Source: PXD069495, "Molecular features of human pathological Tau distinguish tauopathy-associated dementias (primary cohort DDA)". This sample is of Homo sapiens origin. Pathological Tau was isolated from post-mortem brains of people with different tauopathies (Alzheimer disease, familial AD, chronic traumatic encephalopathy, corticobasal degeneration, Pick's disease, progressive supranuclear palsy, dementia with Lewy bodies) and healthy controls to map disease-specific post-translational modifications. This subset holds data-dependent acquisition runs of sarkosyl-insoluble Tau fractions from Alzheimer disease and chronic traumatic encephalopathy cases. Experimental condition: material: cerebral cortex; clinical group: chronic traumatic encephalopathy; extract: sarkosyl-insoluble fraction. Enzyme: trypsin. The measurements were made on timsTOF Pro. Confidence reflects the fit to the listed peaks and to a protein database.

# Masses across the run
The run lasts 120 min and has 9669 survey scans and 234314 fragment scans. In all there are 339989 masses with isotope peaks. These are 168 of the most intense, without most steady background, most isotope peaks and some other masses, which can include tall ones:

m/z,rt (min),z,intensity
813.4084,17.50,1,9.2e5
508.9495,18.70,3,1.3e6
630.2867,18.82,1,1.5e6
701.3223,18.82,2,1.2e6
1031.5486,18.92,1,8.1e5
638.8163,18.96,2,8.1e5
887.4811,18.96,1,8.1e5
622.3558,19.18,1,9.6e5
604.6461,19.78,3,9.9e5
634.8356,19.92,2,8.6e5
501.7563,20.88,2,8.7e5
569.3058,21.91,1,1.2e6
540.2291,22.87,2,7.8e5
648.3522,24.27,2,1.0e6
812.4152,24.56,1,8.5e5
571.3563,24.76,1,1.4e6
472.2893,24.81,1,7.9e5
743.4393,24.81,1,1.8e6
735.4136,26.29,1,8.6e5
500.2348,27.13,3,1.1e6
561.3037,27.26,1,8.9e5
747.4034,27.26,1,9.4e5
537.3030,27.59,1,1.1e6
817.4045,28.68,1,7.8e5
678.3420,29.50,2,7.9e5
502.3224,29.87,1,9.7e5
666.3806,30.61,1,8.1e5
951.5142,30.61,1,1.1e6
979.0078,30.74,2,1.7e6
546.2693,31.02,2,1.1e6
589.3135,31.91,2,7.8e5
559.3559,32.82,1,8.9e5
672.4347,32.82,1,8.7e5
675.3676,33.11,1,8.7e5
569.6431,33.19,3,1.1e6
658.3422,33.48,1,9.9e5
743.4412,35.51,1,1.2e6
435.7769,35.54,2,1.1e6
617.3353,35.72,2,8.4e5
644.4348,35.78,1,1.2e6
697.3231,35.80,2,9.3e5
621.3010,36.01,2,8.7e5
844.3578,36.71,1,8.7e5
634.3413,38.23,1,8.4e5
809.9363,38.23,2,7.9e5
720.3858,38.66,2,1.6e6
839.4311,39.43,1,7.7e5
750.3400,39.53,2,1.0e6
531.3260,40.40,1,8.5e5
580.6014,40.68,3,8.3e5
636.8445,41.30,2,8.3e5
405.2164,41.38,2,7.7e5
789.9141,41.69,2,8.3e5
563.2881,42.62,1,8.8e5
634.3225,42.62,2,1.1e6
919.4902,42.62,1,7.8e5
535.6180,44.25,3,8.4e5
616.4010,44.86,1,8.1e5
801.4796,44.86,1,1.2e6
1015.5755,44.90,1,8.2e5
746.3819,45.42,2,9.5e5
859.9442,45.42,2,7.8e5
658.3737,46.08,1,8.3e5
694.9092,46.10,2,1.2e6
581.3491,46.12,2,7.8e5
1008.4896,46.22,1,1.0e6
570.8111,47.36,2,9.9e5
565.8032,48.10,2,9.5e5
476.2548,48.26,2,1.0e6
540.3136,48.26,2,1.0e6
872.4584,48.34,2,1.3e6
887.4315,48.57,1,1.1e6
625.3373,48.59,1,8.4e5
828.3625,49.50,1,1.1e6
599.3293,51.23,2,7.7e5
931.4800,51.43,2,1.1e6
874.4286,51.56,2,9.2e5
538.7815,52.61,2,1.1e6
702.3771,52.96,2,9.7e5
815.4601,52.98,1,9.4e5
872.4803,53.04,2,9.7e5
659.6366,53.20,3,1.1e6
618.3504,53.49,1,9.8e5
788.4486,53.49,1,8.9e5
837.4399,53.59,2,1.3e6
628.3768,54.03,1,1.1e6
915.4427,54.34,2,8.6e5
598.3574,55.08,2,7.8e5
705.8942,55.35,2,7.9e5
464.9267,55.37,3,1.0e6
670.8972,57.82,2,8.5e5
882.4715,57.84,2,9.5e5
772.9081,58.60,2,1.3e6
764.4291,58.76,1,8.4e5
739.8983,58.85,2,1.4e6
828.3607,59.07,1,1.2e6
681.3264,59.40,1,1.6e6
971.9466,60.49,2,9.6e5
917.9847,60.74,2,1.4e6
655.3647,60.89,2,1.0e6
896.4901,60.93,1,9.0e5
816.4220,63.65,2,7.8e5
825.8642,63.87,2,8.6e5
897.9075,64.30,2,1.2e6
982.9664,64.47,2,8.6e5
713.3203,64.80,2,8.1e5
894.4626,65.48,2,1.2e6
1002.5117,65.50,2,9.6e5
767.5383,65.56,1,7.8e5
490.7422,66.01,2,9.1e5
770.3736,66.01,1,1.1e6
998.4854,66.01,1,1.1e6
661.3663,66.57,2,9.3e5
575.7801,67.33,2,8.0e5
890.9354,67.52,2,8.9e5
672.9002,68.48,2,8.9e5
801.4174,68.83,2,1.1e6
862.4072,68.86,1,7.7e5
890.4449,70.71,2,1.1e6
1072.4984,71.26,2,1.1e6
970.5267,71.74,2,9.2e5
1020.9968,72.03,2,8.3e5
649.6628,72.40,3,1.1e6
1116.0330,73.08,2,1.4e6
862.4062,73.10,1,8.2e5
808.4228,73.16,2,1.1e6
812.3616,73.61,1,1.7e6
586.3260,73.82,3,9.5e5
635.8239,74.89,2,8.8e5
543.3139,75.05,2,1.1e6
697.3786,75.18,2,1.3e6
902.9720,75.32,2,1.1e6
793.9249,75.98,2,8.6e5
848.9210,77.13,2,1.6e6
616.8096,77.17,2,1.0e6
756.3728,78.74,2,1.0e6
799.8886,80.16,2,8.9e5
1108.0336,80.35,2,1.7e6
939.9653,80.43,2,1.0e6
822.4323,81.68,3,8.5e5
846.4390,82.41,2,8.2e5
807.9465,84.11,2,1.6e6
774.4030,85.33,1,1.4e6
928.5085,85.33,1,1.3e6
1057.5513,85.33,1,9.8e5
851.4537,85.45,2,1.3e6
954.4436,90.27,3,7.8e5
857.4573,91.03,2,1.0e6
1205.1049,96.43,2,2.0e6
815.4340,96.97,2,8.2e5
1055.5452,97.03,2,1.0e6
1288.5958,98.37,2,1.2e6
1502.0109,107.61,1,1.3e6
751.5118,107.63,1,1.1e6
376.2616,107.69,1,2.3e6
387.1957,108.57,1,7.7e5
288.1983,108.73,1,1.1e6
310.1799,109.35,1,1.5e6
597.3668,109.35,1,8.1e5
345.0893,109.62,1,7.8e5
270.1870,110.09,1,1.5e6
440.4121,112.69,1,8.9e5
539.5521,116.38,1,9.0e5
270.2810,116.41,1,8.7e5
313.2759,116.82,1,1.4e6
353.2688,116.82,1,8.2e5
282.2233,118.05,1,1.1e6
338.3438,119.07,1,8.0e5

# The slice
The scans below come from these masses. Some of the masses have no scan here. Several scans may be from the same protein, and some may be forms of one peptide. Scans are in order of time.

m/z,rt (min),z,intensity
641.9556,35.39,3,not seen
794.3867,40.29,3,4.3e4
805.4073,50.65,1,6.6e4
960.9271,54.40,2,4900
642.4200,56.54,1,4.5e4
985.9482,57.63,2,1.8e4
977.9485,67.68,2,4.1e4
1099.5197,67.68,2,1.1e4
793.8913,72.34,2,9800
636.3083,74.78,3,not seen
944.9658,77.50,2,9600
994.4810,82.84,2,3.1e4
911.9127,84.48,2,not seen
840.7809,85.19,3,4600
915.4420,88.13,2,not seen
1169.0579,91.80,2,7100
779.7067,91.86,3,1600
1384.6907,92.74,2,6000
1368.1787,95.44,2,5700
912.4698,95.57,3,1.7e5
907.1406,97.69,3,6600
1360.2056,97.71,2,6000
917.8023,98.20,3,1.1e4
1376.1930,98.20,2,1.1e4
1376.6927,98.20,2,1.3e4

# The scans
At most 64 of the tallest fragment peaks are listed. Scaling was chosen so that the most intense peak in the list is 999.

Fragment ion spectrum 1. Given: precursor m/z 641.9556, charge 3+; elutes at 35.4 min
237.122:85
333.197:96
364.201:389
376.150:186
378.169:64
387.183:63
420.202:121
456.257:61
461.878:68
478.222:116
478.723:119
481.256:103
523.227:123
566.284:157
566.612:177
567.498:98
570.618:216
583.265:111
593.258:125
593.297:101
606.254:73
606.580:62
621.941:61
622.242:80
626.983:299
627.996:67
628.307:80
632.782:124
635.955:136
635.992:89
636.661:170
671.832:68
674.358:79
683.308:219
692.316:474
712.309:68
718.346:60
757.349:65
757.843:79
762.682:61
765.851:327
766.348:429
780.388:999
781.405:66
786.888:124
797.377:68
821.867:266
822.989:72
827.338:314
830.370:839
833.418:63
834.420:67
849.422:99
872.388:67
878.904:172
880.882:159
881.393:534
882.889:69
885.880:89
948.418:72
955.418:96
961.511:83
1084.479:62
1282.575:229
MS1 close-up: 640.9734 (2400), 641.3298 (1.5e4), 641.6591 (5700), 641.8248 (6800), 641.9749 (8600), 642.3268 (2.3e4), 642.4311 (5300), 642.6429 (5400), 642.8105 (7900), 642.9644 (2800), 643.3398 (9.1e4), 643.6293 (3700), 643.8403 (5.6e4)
Peptide: YTEFTPTEKDEYAC(+71.04)R
Chance of being right: 99%
Other candidates: none
Annotation: y13 2+ at 830.370, y11 2+ at 692.316, y12 2+ M+1 at 766.348, y12 2+ at 765.851, y6 at 827.338, y13-NH3 2+ at 821.867, y10 at 1282.575, y11-H2O 2+ at 683.308, b3-H2O at 376.150, y14 2+ at 880.882, p-H2O 3+ at 635.955, y9 2+ at 593.258, y10-H2O 2+ at 632.782, b4-H2O at 523.227, y3 at 420.202, y7 2+ M+1 at 478.723, y7 2+ at 478.222, y4 at 583.265, a2 at 237.122, y5 at 712.309, y14-NH3 2+ at 872.388, internal TEF at 378.169, y8 at 1084.479

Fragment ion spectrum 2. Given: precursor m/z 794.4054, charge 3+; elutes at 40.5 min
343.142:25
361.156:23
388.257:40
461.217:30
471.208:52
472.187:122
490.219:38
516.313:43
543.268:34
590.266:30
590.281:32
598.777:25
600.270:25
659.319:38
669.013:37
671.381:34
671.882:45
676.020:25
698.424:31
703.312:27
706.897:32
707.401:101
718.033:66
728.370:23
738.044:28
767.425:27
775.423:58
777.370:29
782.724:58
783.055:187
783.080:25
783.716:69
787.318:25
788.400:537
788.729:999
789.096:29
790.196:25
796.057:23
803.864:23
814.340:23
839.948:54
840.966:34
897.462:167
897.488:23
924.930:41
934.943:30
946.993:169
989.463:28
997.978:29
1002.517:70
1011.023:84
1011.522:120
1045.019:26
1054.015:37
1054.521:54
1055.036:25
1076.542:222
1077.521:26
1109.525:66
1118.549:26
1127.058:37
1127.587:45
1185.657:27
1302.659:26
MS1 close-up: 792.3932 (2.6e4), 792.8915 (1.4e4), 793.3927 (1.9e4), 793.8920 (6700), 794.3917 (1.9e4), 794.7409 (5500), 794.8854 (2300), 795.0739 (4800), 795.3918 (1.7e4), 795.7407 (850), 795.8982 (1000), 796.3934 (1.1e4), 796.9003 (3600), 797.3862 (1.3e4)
Peptide: QTMQVDEHARPQTTLEQLQK
Chance of being right: 99%
Other candidates: none
Annotation: p-NH3 3+ at 788.729, p-H2O 3+ at 788.400, y18 2+ at 1076.542, y16 2+ at 946.993, y15 2+ at 897.462, b4-NH3 at 472.187, y17 2+ M+1 at 1011.522, y17 2+ at 1011.023, y17-NH3 2+ at 1002.517, y18 3+ at 718.033, b19-NH3 2+ at 1109.525, y13 2+ at 775.423, b18 2+ M+1 at 1054.521, y14 2+ at 839.948, b4-H2O at 471.208, y11 2+ M+1 at 671.882, y4 at 516.313, b16-NH3 2+ at 924.930, y3 at 388.257, b18 2+ at 1054.015, y19 2+ at 1127.058, y11 2+ at 671.381, y12 2+ at 706.897, b10-NH3 2+ at 590.266, y10 at 1185.657, b6 at 703.312, y19-NH3 2+ at 1118.549, b18-H2O 2+ at 1045.019, b10 2+ at 598.777, b3-H2O at 343.142, b3 at 361.156, b14-NH3 2+ at 803.864, b7-H2O at 814.340

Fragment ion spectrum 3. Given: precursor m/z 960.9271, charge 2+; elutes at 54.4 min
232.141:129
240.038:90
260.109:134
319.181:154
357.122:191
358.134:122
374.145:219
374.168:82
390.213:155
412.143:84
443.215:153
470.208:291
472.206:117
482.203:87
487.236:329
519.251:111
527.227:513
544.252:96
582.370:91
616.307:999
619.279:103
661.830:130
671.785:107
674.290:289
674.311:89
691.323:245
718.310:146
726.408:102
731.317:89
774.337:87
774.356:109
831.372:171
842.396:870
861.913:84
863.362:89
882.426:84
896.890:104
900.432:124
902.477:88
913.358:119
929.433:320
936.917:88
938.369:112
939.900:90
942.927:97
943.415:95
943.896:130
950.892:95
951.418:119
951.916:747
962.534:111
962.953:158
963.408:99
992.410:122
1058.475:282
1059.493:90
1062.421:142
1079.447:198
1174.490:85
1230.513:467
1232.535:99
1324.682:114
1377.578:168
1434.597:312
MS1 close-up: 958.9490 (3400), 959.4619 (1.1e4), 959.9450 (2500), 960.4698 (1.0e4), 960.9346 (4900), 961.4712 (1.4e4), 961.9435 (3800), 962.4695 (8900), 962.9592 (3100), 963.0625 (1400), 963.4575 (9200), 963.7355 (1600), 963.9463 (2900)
Peptide: QMNLGFGDESPEPEASGR
Chance of being right: 99%
Other candidates: none
Annotation: y6 at 616.307, y8 at 842.396, p-H2O 2+ at 951.916, b5-NH3 at 527.227, y12 at 1230.513, b4 at 487.236, y9 at 929.433, y14 at 1434.597, b4-NH3 at 470.208, b6-NH3 at 674.290, y10 at 1058.475, b6 at 691.323, b3 at 374.145, b10 at 1079.447, b3-NH3 at 357.122, y16 2+ at 831.372, y13 at 1377.578, y4 at 390.213, b10-NH3 at 1062.421, b2 at 260.109, y2 at 232.141, b9 at 992.410, y5 at 519.251, y15 2+ at 774.356, y17 2+ at 896.890, b5 at 544.252, b7-NH3 at 731.317, b8 at 863.362

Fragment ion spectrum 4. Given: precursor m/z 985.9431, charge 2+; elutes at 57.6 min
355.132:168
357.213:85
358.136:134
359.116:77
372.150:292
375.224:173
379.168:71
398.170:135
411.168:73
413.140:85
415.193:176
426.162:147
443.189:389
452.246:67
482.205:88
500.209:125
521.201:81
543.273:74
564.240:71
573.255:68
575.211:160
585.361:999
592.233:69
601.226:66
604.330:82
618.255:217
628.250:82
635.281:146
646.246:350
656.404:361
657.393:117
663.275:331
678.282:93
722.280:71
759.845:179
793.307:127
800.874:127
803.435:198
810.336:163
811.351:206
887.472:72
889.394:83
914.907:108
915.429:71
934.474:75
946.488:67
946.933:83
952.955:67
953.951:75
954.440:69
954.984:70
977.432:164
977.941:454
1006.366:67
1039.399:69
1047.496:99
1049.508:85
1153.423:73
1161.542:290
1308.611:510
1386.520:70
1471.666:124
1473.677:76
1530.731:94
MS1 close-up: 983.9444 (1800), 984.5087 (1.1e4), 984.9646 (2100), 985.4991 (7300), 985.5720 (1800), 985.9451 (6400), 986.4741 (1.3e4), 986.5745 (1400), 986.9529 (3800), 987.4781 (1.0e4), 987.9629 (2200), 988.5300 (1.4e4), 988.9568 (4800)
Peptide: AANDAGYFNDEM(+15.99)APIEVK
Chance of being right: 99%
Other candidates: none
Annotation: y5 at 585.361, y11 at 1308.611, b5 at 443.189, y6 at 656.404, b7-NH3 at 646.246, b7 at 663.275, b4 at 372.150, y10 at 1161.542, y7 at 803.435, a5 at 415.193, y3 at 375.224, p-NH3 2+ at 977.432, b8 at 810.336, b5-NH3 at 426.162, a7 at 635.281, internal NDAG at 358.136, b8-NH3 at 793.307, b6 at 500.209, y12 at 1471.666, y16 2+ at 914.907, y9 at 1047.496, b6-H2O at 482.205, y3-H2O at 357.213, internal NDE at 359.116, b13 at 1386.520, b10 at 1039.399

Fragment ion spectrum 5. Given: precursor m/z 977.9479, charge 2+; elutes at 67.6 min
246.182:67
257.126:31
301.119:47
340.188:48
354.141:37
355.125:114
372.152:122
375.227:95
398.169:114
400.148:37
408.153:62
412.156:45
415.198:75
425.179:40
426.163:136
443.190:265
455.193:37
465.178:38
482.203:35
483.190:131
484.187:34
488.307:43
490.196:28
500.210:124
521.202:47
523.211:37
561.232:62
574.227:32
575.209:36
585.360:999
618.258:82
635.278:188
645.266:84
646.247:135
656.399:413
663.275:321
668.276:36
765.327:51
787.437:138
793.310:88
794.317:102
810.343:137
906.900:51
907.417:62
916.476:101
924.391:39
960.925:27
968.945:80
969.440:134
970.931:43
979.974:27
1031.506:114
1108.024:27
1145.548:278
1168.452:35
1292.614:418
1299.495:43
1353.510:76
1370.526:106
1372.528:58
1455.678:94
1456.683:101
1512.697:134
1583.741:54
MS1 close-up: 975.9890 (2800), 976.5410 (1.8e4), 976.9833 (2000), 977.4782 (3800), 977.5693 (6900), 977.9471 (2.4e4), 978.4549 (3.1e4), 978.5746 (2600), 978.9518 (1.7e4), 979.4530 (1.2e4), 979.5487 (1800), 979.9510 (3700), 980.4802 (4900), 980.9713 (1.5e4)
Against scan 4, this peptide measures about 15.99 Da lighter. Recurring here: that scan's b4, b5, b6, b7, b8, y3, y5 and y6. Moved by the same mass: that scan's b13 to 1370.526, y7 to 787.437, y9 to 1031.506, y10 to 1145.548, y11 to 1292.614.
Peptide: AANDAGYFNDEMAPIEVK
Chance of being right: 99%
Other candidates: none
Annotation: y5 at 585.360, y11 at 1292.614, y6 at 656.399, b7 at 663.275, y10 at 1145.548, b5 at 443.190, a7 at 635.278, y7 at 787.437, b8 at 810.343, b5-NH3 at 426.163, b7-NH3 at 646.247, p-NH3 2+ at 969.440, y13 at 1512.697, b6-NH3 at 483.190, b6 at 500.210, b4 at 372.152, b4-NH3 at 355.125, y9 at 1031.506, b13 at 1370.526, y8 at 916.476, y12 M+1 at 1456.683, y3 at 375.227, y12 at 1455.678, b8-NH3 at 793.310, b7-H2O at 645.266, p-H2O 2+ at 968.945, b13-NH3 at 1353.510, y2 at 246.182, y14 at 1583.741, y16 2+ at 906.900, internal PIE at 340.188, y4 at 488.307, b12 at 1299.495, b5-H2O at 425.179, b9 at 924.391, b4-H2O at 354.141, b11 at 1168.452, b6-H2O at 482.203, b3 at 257.126

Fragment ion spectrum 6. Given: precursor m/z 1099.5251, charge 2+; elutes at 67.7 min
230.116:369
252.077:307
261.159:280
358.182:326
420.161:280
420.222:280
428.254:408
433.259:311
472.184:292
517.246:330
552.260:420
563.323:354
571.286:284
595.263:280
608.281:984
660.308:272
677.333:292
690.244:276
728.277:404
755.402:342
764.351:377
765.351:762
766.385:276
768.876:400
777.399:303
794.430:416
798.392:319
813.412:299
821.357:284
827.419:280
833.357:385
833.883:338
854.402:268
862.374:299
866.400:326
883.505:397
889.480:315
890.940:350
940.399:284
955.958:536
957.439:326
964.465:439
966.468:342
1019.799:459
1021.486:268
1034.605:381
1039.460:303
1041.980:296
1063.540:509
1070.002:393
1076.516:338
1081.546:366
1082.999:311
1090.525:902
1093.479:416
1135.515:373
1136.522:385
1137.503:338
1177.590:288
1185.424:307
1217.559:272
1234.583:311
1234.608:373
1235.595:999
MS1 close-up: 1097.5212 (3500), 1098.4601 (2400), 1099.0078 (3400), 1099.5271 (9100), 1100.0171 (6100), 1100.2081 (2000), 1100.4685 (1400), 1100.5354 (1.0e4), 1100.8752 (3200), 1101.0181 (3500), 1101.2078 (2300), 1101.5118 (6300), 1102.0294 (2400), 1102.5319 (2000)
Peptide: LC(+71.04)GSGFQSIVNGC(+71.04)QEIC(+71.04)VK
Chance of being right: 90%
Other candidates: none
Annotation: p-H2O 2+ at 1090.525, y17 2+ at 955.958, b10 at 1063.540, b9 at 964.465, internal QSIV at 428.254, b8-H2O at 833.357, y9 M+1 at 1136.522, b7 at 764.351, y9 at 1135.515, b12 at 1234.583, b11 at 1177.590, y3 at 420.222, b12-NH3 at 1217.559, y8 at 1021.486

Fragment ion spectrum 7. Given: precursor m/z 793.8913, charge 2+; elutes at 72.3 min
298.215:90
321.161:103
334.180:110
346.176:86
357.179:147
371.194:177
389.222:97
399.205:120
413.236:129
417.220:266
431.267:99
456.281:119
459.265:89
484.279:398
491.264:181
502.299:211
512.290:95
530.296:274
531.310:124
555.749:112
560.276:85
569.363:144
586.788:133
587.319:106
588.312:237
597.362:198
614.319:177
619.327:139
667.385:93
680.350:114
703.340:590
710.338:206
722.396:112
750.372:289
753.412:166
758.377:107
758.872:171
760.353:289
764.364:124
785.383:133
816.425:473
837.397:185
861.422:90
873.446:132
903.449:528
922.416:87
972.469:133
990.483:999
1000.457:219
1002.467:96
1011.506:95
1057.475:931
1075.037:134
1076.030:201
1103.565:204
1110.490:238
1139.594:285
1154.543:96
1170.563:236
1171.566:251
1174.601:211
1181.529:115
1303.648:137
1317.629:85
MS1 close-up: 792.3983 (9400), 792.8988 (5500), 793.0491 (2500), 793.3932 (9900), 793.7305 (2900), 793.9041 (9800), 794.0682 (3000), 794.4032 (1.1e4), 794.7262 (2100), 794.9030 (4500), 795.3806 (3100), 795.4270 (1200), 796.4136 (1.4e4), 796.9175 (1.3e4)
Peptide: APTFLGYSMQGLC(+71.04)K
Chance of being right: 99%
Other candidates: none
Annotation: y9 at 1057.475, b7 at 750.372, b5 at 530.296, b4 at 417.220, y10 M+1 at 1171.566, y10 at 1170.563, y8 at 1000.457, a5 at 502.299, y7 at 837.397, y4 at 491.264, y5 at 619.327, p-NH3 2+ at 785.383, b4-H2O at 399.205, y13 2+ at 758.377, b6 at 587.319, y2 at 321.161, b5-H2O at 512.290, internal PTF at 346.176, y11 at 1317.629

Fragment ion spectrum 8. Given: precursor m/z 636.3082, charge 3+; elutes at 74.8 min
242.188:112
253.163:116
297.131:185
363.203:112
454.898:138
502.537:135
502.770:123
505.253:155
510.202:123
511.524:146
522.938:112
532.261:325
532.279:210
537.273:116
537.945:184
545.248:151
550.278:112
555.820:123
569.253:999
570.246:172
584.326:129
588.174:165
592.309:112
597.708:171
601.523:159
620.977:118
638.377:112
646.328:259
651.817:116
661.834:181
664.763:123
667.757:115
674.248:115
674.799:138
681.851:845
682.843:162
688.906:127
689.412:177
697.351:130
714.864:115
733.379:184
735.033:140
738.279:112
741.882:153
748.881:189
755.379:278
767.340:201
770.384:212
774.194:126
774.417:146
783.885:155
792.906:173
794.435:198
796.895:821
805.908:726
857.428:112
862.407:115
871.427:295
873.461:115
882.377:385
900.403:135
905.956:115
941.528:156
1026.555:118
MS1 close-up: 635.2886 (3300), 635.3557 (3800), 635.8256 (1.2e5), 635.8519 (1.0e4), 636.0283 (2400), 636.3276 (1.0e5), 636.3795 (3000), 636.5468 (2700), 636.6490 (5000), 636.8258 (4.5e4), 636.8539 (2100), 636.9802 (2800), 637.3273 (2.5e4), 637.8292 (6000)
Peptide: GAGHM(+15.99)VPTDKPLAAFTMF
Chance of being right: 98%
Other candidates: none
Annotation: b6 at 569.253, b14 2+ at 681.851, b16-H2O 2+ at 796.895, b16 2+ at 805.908, b9 at 882.377, b17 2+ at 871.427, b15 2+ at 755.379, b13 2+ at 646.328, b8 at 767.340, y2 at 297.131, y14 2+ at 792.906, b6-CH4SO at 505.253, y14-H2O 2+ at 783.885, y4 at 545.248, b17-H2O 2+ at 862.407

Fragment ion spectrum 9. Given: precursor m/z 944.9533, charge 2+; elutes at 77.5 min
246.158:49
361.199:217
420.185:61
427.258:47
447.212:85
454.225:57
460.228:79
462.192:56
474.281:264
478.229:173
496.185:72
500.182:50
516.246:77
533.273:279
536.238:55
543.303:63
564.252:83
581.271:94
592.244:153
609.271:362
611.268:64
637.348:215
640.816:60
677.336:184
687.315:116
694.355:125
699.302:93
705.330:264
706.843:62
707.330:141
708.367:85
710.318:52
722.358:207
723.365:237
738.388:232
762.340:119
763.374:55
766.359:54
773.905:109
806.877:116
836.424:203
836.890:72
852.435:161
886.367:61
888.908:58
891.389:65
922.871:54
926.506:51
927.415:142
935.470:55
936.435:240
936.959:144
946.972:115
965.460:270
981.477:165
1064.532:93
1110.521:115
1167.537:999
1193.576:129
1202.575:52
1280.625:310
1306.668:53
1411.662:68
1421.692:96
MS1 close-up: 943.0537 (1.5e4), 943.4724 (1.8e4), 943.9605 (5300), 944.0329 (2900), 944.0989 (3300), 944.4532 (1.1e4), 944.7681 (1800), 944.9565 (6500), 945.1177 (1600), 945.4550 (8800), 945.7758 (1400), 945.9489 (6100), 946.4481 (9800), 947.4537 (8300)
Peptide: LYSNMLGEENTYLWR
Chance of being right: 99%
Other candidates: none
Annotation: y9 at 1167.537, b5 at 609.271, y10 at 1280.625, y3 at 474.281, b6-NH3 at 705.330, p-NH3 2+ at 936.435, y5 at 738.388, y2 at 361.199, y4 at 637.348, b6 at 722.358, b4 at 478.229, y7 at 981.477, y6 at 852.435, b5-NH3 at 592.244, a6 at 694.355, b7-NH3 at 762.340, y13 2+ at 806.877, y8 at 1110.521, a5 at 581.271, b4-H2O at 460.228, internal YSNM at 496.185, y11 at 1411.662, b8-NH3 at 891.389, y10 2+ at 640.816

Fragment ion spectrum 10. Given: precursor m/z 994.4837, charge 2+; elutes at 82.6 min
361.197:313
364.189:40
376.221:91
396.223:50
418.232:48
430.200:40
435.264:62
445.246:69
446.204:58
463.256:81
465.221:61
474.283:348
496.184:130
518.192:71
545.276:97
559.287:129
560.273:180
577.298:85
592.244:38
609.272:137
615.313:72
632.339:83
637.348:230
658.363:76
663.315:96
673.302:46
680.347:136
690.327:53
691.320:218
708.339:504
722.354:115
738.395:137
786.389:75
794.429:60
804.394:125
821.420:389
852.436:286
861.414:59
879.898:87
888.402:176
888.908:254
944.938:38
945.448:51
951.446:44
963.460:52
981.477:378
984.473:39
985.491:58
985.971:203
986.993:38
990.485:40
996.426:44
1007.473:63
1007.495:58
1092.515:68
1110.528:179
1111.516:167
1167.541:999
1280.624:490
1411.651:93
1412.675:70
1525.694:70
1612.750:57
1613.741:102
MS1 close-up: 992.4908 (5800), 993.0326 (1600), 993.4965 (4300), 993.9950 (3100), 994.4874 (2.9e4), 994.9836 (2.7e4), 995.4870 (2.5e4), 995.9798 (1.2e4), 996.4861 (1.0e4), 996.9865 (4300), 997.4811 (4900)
Against scan 9, this peptide measures about 99.06 Da heavier. Shared peaks include that scan's y4, y5, y6, y7, y8, y9, y10 and y11. Shifted by that mass: that scan's b4 to 577.298 (b5 here), b5 to 708.339 (b6 here), b6 to 821.420 (b7 here).
Peptide: VLYSNMLGEENTYLWR
Chance of being right: 99%
Other candidates: none
Annotation: y9 at 1167.541, b6 at 708.339, y10 at 1280.624, b7 at 821.420, y7 at 981.477, y3 at 474.283, y2 at 361.197, y6 at 852.436, y14 2+ M+1 at 888.908, y4 at 637.348, b6-NH3 at 691.320, p-NH3 2+ at 985.971, b5-NH3 at 560.273, y8 at 1110.528, y14 2+ at 888.402, y5 at 738.395, a6 at 680.347, internal YSNM at 496.184, b5-H2O at 559.287, b7-NH3 at 804.394, y13 M+1 at 1613.741, y11 at 1411.651, b3 at 376.221, y14-NH3 2+ at 879.898, b5 at 577.298, b4 at 463.256, y12 at 1525.694, b4-H2O at 445.246, y8-H2O at 1092.515, b8-NH3 at 861.414, internal SNML at 446.204, p-H2O 2+ at 985.491, b9 at 1007.495, y13 at 1612.750, b6-H2O at 690.327, y7-H2O at 963.460, internal LYS at 364.189, y15 2+ at 944.938

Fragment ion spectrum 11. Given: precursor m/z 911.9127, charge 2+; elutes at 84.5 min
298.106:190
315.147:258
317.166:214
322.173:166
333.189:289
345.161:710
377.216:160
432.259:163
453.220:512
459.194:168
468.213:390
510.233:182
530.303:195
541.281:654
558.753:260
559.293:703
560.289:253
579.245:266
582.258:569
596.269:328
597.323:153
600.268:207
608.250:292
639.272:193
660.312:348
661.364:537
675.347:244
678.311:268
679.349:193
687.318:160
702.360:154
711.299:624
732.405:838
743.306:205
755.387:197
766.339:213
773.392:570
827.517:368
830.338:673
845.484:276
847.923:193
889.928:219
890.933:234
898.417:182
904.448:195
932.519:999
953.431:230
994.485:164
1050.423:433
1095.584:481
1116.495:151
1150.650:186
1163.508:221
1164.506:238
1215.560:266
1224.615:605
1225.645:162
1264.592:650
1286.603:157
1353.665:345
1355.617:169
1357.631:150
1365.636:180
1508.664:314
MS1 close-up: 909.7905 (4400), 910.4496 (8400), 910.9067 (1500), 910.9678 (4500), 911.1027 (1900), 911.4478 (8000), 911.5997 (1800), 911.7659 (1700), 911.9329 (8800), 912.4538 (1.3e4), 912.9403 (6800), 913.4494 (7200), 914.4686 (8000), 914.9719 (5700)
Peptide: GWAPTFLGYSM(+15.99)QGLC(+47.98)K
Chance of being right: 80%
Other candidates: something else (20%)
Annotation: y7 at 830.338, b7 at 773.392, y10 2+ at 582.258, y9 at 1050.423, y4 at 468.213, b6 at 660.312, y5 at 596.269, y13 at 1508.664, y5-NH3 at 579.245, b3 at 315.147, y10 M+1 at 1164.506, y10 at 1163.508, y7-CH4SO at 766.339, y6 at 743.306, b7-H2O at 755.387, internal PTFLGY at 679.349, y2 at 298.106, b12 at 1355.617

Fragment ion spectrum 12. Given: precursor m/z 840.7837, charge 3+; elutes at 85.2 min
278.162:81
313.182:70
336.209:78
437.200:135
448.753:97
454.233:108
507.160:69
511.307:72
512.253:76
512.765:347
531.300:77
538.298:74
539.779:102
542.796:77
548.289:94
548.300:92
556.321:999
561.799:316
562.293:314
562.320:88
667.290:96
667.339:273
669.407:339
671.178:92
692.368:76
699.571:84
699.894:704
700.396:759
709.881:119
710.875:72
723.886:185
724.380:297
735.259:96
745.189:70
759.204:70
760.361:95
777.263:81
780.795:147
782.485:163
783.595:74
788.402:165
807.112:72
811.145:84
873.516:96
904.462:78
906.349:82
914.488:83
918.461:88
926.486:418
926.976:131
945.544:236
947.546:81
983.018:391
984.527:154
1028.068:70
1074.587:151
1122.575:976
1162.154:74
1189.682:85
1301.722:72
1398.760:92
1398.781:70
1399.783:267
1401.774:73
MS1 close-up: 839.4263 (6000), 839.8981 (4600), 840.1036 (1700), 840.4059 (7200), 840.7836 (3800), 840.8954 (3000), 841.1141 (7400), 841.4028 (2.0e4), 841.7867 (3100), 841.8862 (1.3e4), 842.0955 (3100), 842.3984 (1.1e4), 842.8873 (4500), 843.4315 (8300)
Peptide: TPVGDKEPQAVPNIEYLLPNIGR
Chance of being right: 90%
Other candidates: none
Annotation: y5 at 556.321, b11 at 1122.575, y12 2+ M+1 at 700.396, y12 2+ at 699.894, b17 2+ at 926.486, b18 2+ at 983.018, y6 at 669.407, b11 2+ at 561.799, b13 2+ at 667.339, y8 at 945.544, b14 2+ at 723.886, b15 2+ at 788.402, y7 at 782.485, y9 at 1074.587, internal PNIE at 454.233, b10 2+ at 512.253, y11 at 1301.722, y12 at 1398.781

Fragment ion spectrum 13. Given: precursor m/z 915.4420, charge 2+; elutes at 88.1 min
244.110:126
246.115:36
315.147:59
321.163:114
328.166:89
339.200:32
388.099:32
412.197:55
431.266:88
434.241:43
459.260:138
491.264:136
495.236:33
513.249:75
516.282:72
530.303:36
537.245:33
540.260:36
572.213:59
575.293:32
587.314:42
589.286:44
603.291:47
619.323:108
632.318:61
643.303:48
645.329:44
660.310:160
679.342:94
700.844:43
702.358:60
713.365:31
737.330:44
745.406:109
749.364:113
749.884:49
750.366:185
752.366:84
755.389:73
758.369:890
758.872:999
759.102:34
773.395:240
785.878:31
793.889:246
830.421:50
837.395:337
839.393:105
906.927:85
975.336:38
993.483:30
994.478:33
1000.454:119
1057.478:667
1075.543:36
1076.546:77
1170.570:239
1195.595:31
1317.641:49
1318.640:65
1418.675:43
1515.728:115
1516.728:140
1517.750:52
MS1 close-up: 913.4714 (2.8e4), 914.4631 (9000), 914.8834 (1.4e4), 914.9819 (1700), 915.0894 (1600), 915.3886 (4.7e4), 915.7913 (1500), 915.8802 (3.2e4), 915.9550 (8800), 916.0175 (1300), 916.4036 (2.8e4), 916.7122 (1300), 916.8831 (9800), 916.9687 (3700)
Compared with scan 7, the neutral mass is about 243.10 Da heavier. Shared peaks include scan 7's y4, y5, y7, y8, y9, y10, y11 and y13 2+. Shifted by that mass: that scan's b4 to 660.310 (b6 here), b5 to 773.395 (b7 here), b6 to 830.421 (b8 here), b7 to 993.483 (b9 here).
Peptide: GWAPTFLGYSMQGLC(+71.04)K
Chance of being right: 99%
Other candidates: none
Annotation: y13 2+ M+1 at 758.872, y13 2+ at 758.369, y9 at 1057.478, y7 at 837.395, y14 2+ at 793.889, b7 at 773.395, y10 at 1170.570, y6 at 750.366, b6 at 660.310, y13 M+1 at 1516.728, internal PTFL at 459.260, y4 at 491.264, b2 at 244.110, y8 at 1000.454, y13 at 1515.728, y2 at 321.163, y13-H2O 2+ at 749.364, a7 at 745.406, y5 at 619.323, internal PTFLGY at 679.342, p-NH3 2+ at 906.927, b5 at 513.249, b7-H2O at 755.389, internal PTFLG at 516.282, y11 M+1 at 1318.640, a6 at 632.318, b3 at 315.147, b4 at 412.197, b8 at 830.421, y11 at 1317.641, y12-H2O 2+ at 700.844, y12 at 1418.675, y3 at 434.241, b5-H2O at 495.236, b9 M+1 at 994.478, b9 at 993.483

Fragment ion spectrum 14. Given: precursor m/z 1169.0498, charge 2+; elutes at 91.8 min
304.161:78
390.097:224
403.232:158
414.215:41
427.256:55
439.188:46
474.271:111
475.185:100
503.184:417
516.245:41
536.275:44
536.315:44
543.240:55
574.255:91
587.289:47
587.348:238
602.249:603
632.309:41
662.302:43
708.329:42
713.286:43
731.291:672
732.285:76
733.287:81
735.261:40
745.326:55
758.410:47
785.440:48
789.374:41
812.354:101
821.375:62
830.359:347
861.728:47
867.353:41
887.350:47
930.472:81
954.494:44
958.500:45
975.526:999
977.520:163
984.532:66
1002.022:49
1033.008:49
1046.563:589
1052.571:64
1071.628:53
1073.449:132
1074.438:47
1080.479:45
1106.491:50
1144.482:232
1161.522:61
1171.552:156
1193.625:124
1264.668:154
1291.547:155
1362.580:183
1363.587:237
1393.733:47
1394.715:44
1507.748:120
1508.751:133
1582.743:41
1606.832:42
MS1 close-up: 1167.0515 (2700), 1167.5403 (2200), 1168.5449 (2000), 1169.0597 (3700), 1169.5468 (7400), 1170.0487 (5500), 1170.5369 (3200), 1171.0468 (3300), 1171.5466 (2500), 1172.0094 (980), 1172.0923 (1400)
Peptide: (+27.99)-DMDLVEVNEAFAPQYLAVER
Chance of being right: 90%
Other candidates: none
Annotation: y8 at 975.526, b6 at 731.291, b5 at 602.249, y9 at 1046.563, b4 at 503.184, b7 at 830.359, y5 at 587.348, b12 M+1 at 1363.587, b10 at 1144.482, b3 at 390.097, b12 at 1362.580, y3 at 403.232, b11 at 1291.547, y11 at 1264.668, y13 M+1 at 1508.751, b9 at 1073.449, y10 at 1193.625, y13 at 1507.748, y4 at 474.271, b7-H2O at 812.354, a4 at 475.185, a5 at 574.255, y2 at 304.161, y12 at 1393.733, y8-NH3 at 958.500, b6-H2O at 713.286, y14 at 1606.832

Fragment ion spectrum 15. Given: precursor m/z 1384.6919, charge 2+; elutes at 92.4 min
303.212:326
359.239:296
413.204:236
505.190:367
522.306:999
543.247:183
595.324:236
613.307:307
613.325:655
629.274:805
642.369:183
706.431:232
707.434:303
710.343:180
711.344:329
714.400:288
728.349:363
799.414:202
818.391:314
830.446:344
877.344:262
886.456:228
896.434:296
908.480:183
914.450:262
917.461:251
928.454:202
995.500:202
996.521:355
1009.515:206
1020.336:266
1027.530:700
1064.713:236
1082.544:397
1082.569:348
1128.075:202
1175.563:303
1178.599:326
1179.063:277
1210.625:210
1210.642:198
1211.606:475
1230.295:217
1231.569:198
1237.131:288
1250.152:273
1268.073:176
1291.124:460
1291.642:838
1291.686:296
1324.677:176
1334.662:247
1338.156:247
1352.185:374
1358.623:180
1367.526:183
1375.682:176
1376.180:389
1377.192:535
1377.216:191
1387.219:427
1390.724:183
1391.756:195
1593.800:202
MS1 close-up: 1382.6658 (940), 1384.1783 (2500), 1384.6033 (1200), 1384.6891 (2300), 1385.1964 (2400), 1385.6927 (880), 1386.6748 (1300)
Peptide: VSPETVDSVIM(+15.99)GNVLQ(+0.98)SSSDAIYLAR
Chance of being right: 95%
Other candidates: none
Annotation: y4 at 522.306, y24 2+ at 1291.642, b10 at 1027.530, b6 at 613.325, y11 at 1211.606, y10 at 1082.544, p-NH3 2+ at 1376.180, b7 at 728.349, y22 2+ at 1178.599, y3 at 359.239, b9-H2O at 896.434, b9 at 914.450, b4 at 413.204, y6 at 706.431, a9 at 886.456, b10-H2O at 1009.515, y9 at 995.500, y21 2+ at 1128.075, b12 at 1231.569, y8 at 908.480, b7-H2O at 710.343, y12 at 1324.677, p-H2O 2+ at 1375.682

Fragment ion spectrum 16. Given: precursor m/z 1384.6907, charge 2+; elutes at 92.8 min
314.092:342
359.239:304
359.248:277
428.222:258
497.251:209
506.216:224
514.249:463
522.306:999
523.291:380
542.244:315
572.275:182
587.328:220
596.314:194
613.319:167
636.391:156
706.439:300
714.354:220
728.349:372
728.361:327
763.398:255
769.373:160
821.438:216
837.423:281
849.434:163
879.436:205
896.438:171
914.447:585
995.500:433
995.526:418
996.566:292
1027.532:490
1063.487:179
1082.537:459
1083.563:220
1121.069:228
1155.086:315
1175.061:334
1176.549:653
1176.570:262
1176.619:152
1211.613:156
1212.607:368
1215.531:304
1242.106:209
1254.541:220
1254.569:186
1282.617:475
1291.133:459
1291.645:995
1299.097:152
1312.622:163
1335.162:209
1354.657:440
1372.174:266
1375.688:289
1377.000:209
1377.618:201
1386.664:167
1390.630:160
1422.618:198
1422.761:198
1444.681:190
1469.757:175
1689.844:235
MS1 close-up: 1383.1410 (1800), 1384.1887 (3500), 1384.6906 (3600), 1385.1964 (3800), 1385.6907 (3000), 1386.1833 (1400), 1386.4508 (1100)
The same precursor as scan 15 and at about the same time. A modification may sit on another residue here, which would move the fragments between the two sites. Shared peaks include scan 15's b6, b7, b9, b10, y3, y4, y10 and y24 2+.
Peptide: VSPETVDSVIM(+15.99)GN(+0.98)VLQSSSDAIYLAR
Chance of being right: 75%
Other candidates: VSPETVDSVIM(+15.99)GNVLQSSSDAIYLAR at M+1 (20%)
Annotation, taking the likeliest candidate: y4 at 522.306, y24 2+ at 1291.645, b9 at 914.447, b10 at 1027.532, y24-H2O 2+ at 1282.617, b5 at 514.249, y10 at 1082.537, y9 at 995.526, b7 at 728.349, internal PETVD at 542.244, y3 at 359.239, p-H2O 2+ at 1375.688, y7 at 821.438, y25 2+ at 1335.162, y13 at 1422.761, b9-H2O at 896.438, b6 at 613.319

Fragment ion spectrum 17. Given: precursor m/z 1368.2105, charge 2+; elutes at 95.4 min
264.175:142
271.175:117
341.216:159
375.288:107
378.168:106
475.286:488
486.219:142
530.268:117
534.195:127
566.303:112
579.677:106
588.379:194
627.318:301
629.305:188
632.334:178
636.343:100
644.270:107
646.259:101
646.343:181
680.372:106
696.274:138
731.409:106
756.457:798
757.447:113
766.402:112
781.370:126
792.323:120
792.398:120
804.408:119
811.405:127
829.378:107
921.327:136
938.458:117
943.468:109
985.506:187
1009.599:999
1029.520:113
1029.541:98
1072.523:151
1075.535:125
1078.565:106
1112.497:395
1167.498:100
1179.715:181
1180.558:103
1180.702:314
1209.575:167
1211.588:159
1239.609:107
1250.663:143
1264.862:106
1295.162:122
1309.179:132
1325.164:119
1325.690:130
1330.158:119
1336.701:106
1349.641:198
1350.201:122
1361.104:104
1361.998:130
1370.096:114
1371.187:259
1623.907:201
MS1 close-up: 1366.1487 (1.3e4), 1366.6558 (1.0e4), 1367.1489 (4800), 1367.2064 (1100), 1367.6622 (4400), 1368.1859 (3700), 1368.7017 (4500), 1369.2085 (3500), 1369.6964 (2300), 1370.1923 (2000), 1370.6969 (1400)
Peptide: IVGYFVSGC(+71.04)DPSIM(+15.99)GIGPVPAISGALK
Chance of being right: 90%
Other candidates: none
Annotation: y11 at 1009.599, y8 at 756.457, y5 at 475.286, b10 at 1112.497, y17 at 1623.907, y6 at 588.379, y20 2+ at 985.506, y13 at 1179.715, b11 at 1209.575, b7 at 766.402, y22 2+ at 1078.565

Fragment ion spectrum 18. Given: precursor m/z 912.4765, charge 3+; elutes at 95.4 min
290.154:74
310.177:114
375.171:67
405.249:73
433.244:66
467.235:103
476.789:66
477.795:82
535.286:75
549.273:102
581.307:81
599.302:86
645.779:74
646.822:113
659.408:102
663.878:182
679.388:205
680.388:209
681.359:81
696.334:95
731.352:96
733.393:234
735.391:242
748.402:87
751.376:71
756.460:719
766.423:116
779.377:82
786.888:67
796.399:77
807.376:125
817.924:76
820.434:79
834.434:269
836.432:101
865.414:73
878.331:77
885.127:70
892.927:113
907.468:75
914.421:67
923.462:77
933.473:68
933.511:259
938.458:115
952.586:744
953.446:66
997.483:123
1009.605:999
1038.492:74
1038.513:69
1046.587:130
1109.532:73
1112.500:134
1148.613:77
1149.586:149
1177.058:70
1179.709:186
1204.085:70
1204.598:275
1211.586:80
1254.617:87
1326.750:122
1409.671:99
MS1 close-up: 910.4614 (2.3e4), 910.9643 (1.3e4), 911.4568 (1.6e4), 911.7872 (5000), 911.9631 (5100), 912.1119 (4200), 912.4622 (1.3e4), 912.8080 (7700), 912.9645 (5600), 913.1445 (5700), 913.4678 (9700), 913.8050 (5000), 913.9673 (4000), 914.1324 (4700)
Same neutral mass as scan 17, in a different charge state and at about the same time. The peaks in common include scan 17's b10, y8, y11 and y13.
Peptide: IVGYFVSGC(+71.04)DPSIM(+15.99)GIGPVPAISGALK
Chance of being right: 90%
Other candidates: none
Annotation: y11 at 1009.605, y10 at 952.586, y8 at 756.460, b6 at 679.388, y13 at 1179.709, y14 2+ at 663.878, b10 at 1112.500, b9 at 997.483, y14 at 1326.750, b7 at 766.423, y7 at 659.408, b13 at 1409.671, b7-H2O at 748.402, a4 at 405.249, internal M(+15.99)GIG at 375.171, b4 at 433.244, y10 2+ at 476.789

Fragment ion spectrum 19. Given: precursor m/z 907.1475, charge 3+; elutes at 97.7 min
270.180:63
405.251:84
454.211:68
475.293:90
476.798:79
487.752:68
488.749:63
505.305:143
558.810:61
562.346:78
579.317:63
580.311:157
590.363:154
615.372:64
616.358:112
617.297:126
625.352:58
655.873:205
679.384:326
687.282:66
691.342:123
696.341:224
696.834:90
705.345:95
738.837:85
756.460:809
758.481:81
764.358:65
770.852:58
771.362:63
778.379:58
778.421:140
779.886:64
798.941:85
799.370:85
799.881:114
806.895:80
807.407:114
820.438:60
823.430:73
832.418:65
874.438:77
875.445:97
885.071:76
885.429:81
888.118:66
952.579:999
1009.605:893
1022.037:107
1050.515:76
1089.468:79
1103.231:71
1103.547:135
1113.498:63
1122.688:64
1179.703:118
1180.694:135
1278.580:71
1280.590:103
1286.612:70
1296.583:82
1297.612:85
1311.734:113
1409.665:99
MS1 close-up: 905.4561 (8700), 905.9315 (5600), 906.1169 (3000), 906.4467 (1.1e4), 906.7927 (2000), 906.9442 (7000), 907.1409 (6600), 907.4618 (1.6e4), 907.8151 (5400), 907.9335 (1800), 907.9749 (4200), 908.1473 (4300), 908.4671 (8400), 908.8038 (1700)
Relative to scan 17, the neutral mass is about 15.99 Da lighter. Recurring here: scan 17's y5, y8, y11 and y13.
Peptide: IVGYFVSGC(+71.04)DPSIMGIGPVPAISGALK
Chance of being right: 90%
Other candidates: none
Annotation: y10 at 952.579, y11 at 1009.605, y8 at 756.460, b6 at 679.384, y14 2+ at 655.873, b5 at 580.311, y13 2+ at 590.363, y11 2+ at 505.305, y13 at 1179.703, b13 at 1409.665, y5 at 475.293, b12 at 1296.583, y10 2+ at 476.798, b8 at 823.430, b12-H2O at 1278.580, y12 at 1122.688, b3 at 270.180

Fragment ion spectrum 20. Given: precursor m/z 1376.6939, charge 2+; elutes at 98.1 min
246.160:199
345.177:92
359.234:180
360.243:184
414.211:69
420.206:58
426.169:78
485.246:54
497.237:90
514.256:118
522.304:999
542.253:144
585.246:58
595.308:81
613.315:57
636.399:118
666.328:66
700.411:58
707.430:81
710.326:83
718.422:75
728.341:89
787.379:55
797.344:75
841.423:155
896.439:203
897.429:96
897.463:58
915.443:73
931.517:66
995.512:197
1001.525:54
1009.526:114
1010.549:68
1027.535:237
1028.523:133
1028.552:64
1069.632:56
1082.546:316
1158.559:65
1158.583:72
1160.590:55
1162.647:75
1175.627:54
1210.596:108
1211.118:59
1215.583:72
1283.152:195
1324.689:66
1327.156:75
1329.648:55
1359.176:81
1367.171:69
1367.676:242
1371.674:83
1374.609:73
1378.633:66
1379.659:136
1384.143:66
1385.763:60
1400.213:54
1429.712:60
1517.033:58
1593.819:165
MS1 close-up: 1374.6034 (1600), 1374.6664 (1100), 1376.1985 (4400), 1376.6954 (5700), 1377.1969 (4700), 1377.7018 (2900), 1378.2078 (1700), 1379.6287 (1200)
Peptide: VSPETVDSVIMGNVLQSSSDAIYLAR at M+1
Chance of being right: 90%
Other candidates: none
Annotation: y4 at 522.304, y10 at 1082.546, p-NH3 2+ at 1367.676, b10 at 1027.535, b9-H2O at 896.439, y2 at 246.160, y9 at 995.512, y24 2+ at 1283.152, y3 at 359.234, y15 at 1593.819, b5 at 514.256, b10-H2O at 1009.526, y11 at 1210.596, b7 at 728.341, b7-H2O at 710.326, b6-H2O at 595.308, b12 at 1215.583, p-H2O 2+ at 1367.171, b11 at 1158.559, b6 at 613.315, b13 at 1329.648

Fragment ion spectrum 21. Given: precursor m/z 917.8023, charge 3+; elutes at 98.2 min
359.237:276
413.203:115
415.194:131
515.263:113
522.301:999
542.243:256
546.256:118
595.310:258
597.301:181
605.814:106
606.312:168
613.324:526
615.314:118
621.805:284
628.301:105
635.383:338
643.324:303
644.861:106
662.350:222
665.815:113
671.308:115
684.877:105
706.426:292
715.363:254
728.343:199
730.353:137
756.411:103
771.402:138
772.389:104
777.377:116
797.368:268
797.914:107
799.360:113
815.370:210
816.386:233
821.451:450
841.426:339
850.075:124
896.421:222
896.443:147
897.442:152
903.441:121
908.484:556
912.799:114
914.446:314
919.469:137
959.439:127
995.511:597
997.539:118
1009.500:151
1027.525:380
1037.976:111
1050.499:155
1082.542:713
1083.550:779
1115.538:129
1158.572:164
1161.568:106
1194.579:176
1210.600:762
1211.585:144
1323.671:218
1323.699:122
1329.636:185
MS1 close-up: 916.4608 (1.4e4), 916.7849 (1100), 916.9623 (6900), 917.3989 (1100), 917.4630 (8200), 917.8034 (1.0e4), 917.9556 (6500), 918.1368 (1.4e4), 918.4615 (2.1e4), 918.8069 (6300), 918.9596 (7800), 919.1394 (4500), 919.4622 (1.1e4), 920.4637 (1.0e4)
Against scan 15, the neutral mass is about 16.98 Da lighter. Shared peaks include that scan's b9, b10, y3, y4, y6, y8, y9 and y10.
Peptide: VSPETVDSVIMGNVLQSSSDAIYLAR
Chance of being right: 99%
Other candidates: none
Annotation: y4 at 522.301, y10 M+1 at 1083.550, y11 at 1210.600, y10 at 1082.542, y9 at 995.511, y8 at 908.484, b6 at 613.324, y7 at 821.451, b10 at 1027.525, y5 at 635.383, b9 at 914.446, y6 at 706.426, y3 at 359.237, b8-H2O at 797.368, b6-H2O at 595.310, internal PETVD at 542.243, y12 2+ at 662.350, b8 at 815.370, b7 at 728.343, b13 at 1329.636, y11-NH3 2+ at 597.301, b11 at 1158.572, b9-H2O M+1 at 897.442, b9-H2O at 896.443, y17 2+ at 919.469, y12 at 1323.699, b4 at 413.203, y11 2+ at 605.814, y22-NH3 2+ at 1161.568

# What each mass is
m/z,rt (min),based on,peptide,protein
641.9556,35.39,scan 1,YTEFTPTEKDEYAC(+71.04)R,B2M
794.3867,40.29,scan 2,QTMQVDEHARPQTTLEQLQK,ACAA2
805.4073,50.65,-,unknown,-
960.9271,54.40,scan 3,QMNLGFGDESPEPEASGR,ARHGAP23
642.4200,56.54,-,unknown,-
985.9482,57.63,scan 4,AANDAGYFNDEM(+15.99)APIEVK,ACAA2
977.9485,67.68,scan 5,AANDAGYFNDEMAPIEVK,ACAA2
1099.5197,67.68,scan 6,LC(+71.04)GSGFQSIVNGC(+71.04)QEIC(+71.04)VK,ACAA2
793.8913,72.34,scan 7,APTFLGYSMQGLC(+71.04)K,SLC25A3
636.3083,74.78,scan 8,GAGHM(+15.99)VPTDKPLAAFTMF,CTSA
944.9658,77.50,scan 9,LYSNMLGEENTYLWR,SLC25A3
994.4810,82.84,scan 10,VLYSNMLGEENTYLWR,SLC25A3
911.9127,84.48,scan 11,GWAPTFLGYSM(+15.99)QGLC(+47.98)K (uncertain),"SLC25A3, if the peptide is right"
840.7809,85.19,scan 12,TPVGDKEPQAVPNIEYLLPNIGR,ARHGAP23
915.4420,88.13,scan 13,GWAPTFLGYSMQGLC(+71.04)K,SLC25A3
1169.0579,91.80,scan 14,(+27.99)-DMDLVEVNEAFAPQYLAVER,ACAA2
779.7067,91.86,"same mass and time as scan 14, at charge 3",(+27.99)-DMDLVEVNEAFAPQYLAVER,ACAA2
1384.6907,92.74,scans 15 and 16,VSPETVDSVIM(+15.99)GNVLQ(+0.98)SSSDAIYLAR,ACAA2
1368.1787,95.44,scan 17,IVGYFVSGC(+71.04)DPSIM(+15.99)GIGPVPAISGALK,ACAA2
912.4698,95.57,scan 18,IVGYFVSGC(+71.04)DPSIM(+15.99)GIGPVPAISGALK,ACAA2
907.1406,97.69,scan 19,IVGYFVSGC(+71.04)DPSIMGIGPVPAISGALK,ACAA2
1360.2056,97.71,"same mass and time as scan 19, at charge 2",IVGYFVSGC(+71.04)DPSIMGIGPVPAISGALK,ACAA2
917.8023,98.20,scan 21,VSPETVDSVIMGNVLQSSSDAIYLAR,ACAA2
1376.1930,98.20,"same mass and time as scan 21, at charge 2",VSPETVDSVIMGNVLQSSSDAIYLAR,ACAA2
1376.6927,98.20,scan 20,VSPETVDSVIMGNVLQSSSDAIYLAR at M+1,ACAA2

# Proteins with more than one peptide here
- Scans 2, 4, 5, 6, 14, 15, 16, 17, 18, 19, 20 and 21: 6 peptides of 3-ketoacyl-CoA thiolase, mitochondrial (ACAA2, P42765). These scans cover residues 46-71, 91-109, 192-209, 215-234, 279-305 and 313-332 of its 397 residues.
- Scans 3 and 12: 2 peptides of Rho GTPase-activating protein 23 (ARHGAP23, Q9P227). These scans cover residues 508-525 and 1107-1129 of its 1491 residues.
- Scans 7, 9, 10 and 13: 4 peptides of Solute carrier family 25 member 3 (SLC25A3, Q00325). These scans cover residues 122-137 and 146-161 of its 362 residues. Scan 11 may belong here too.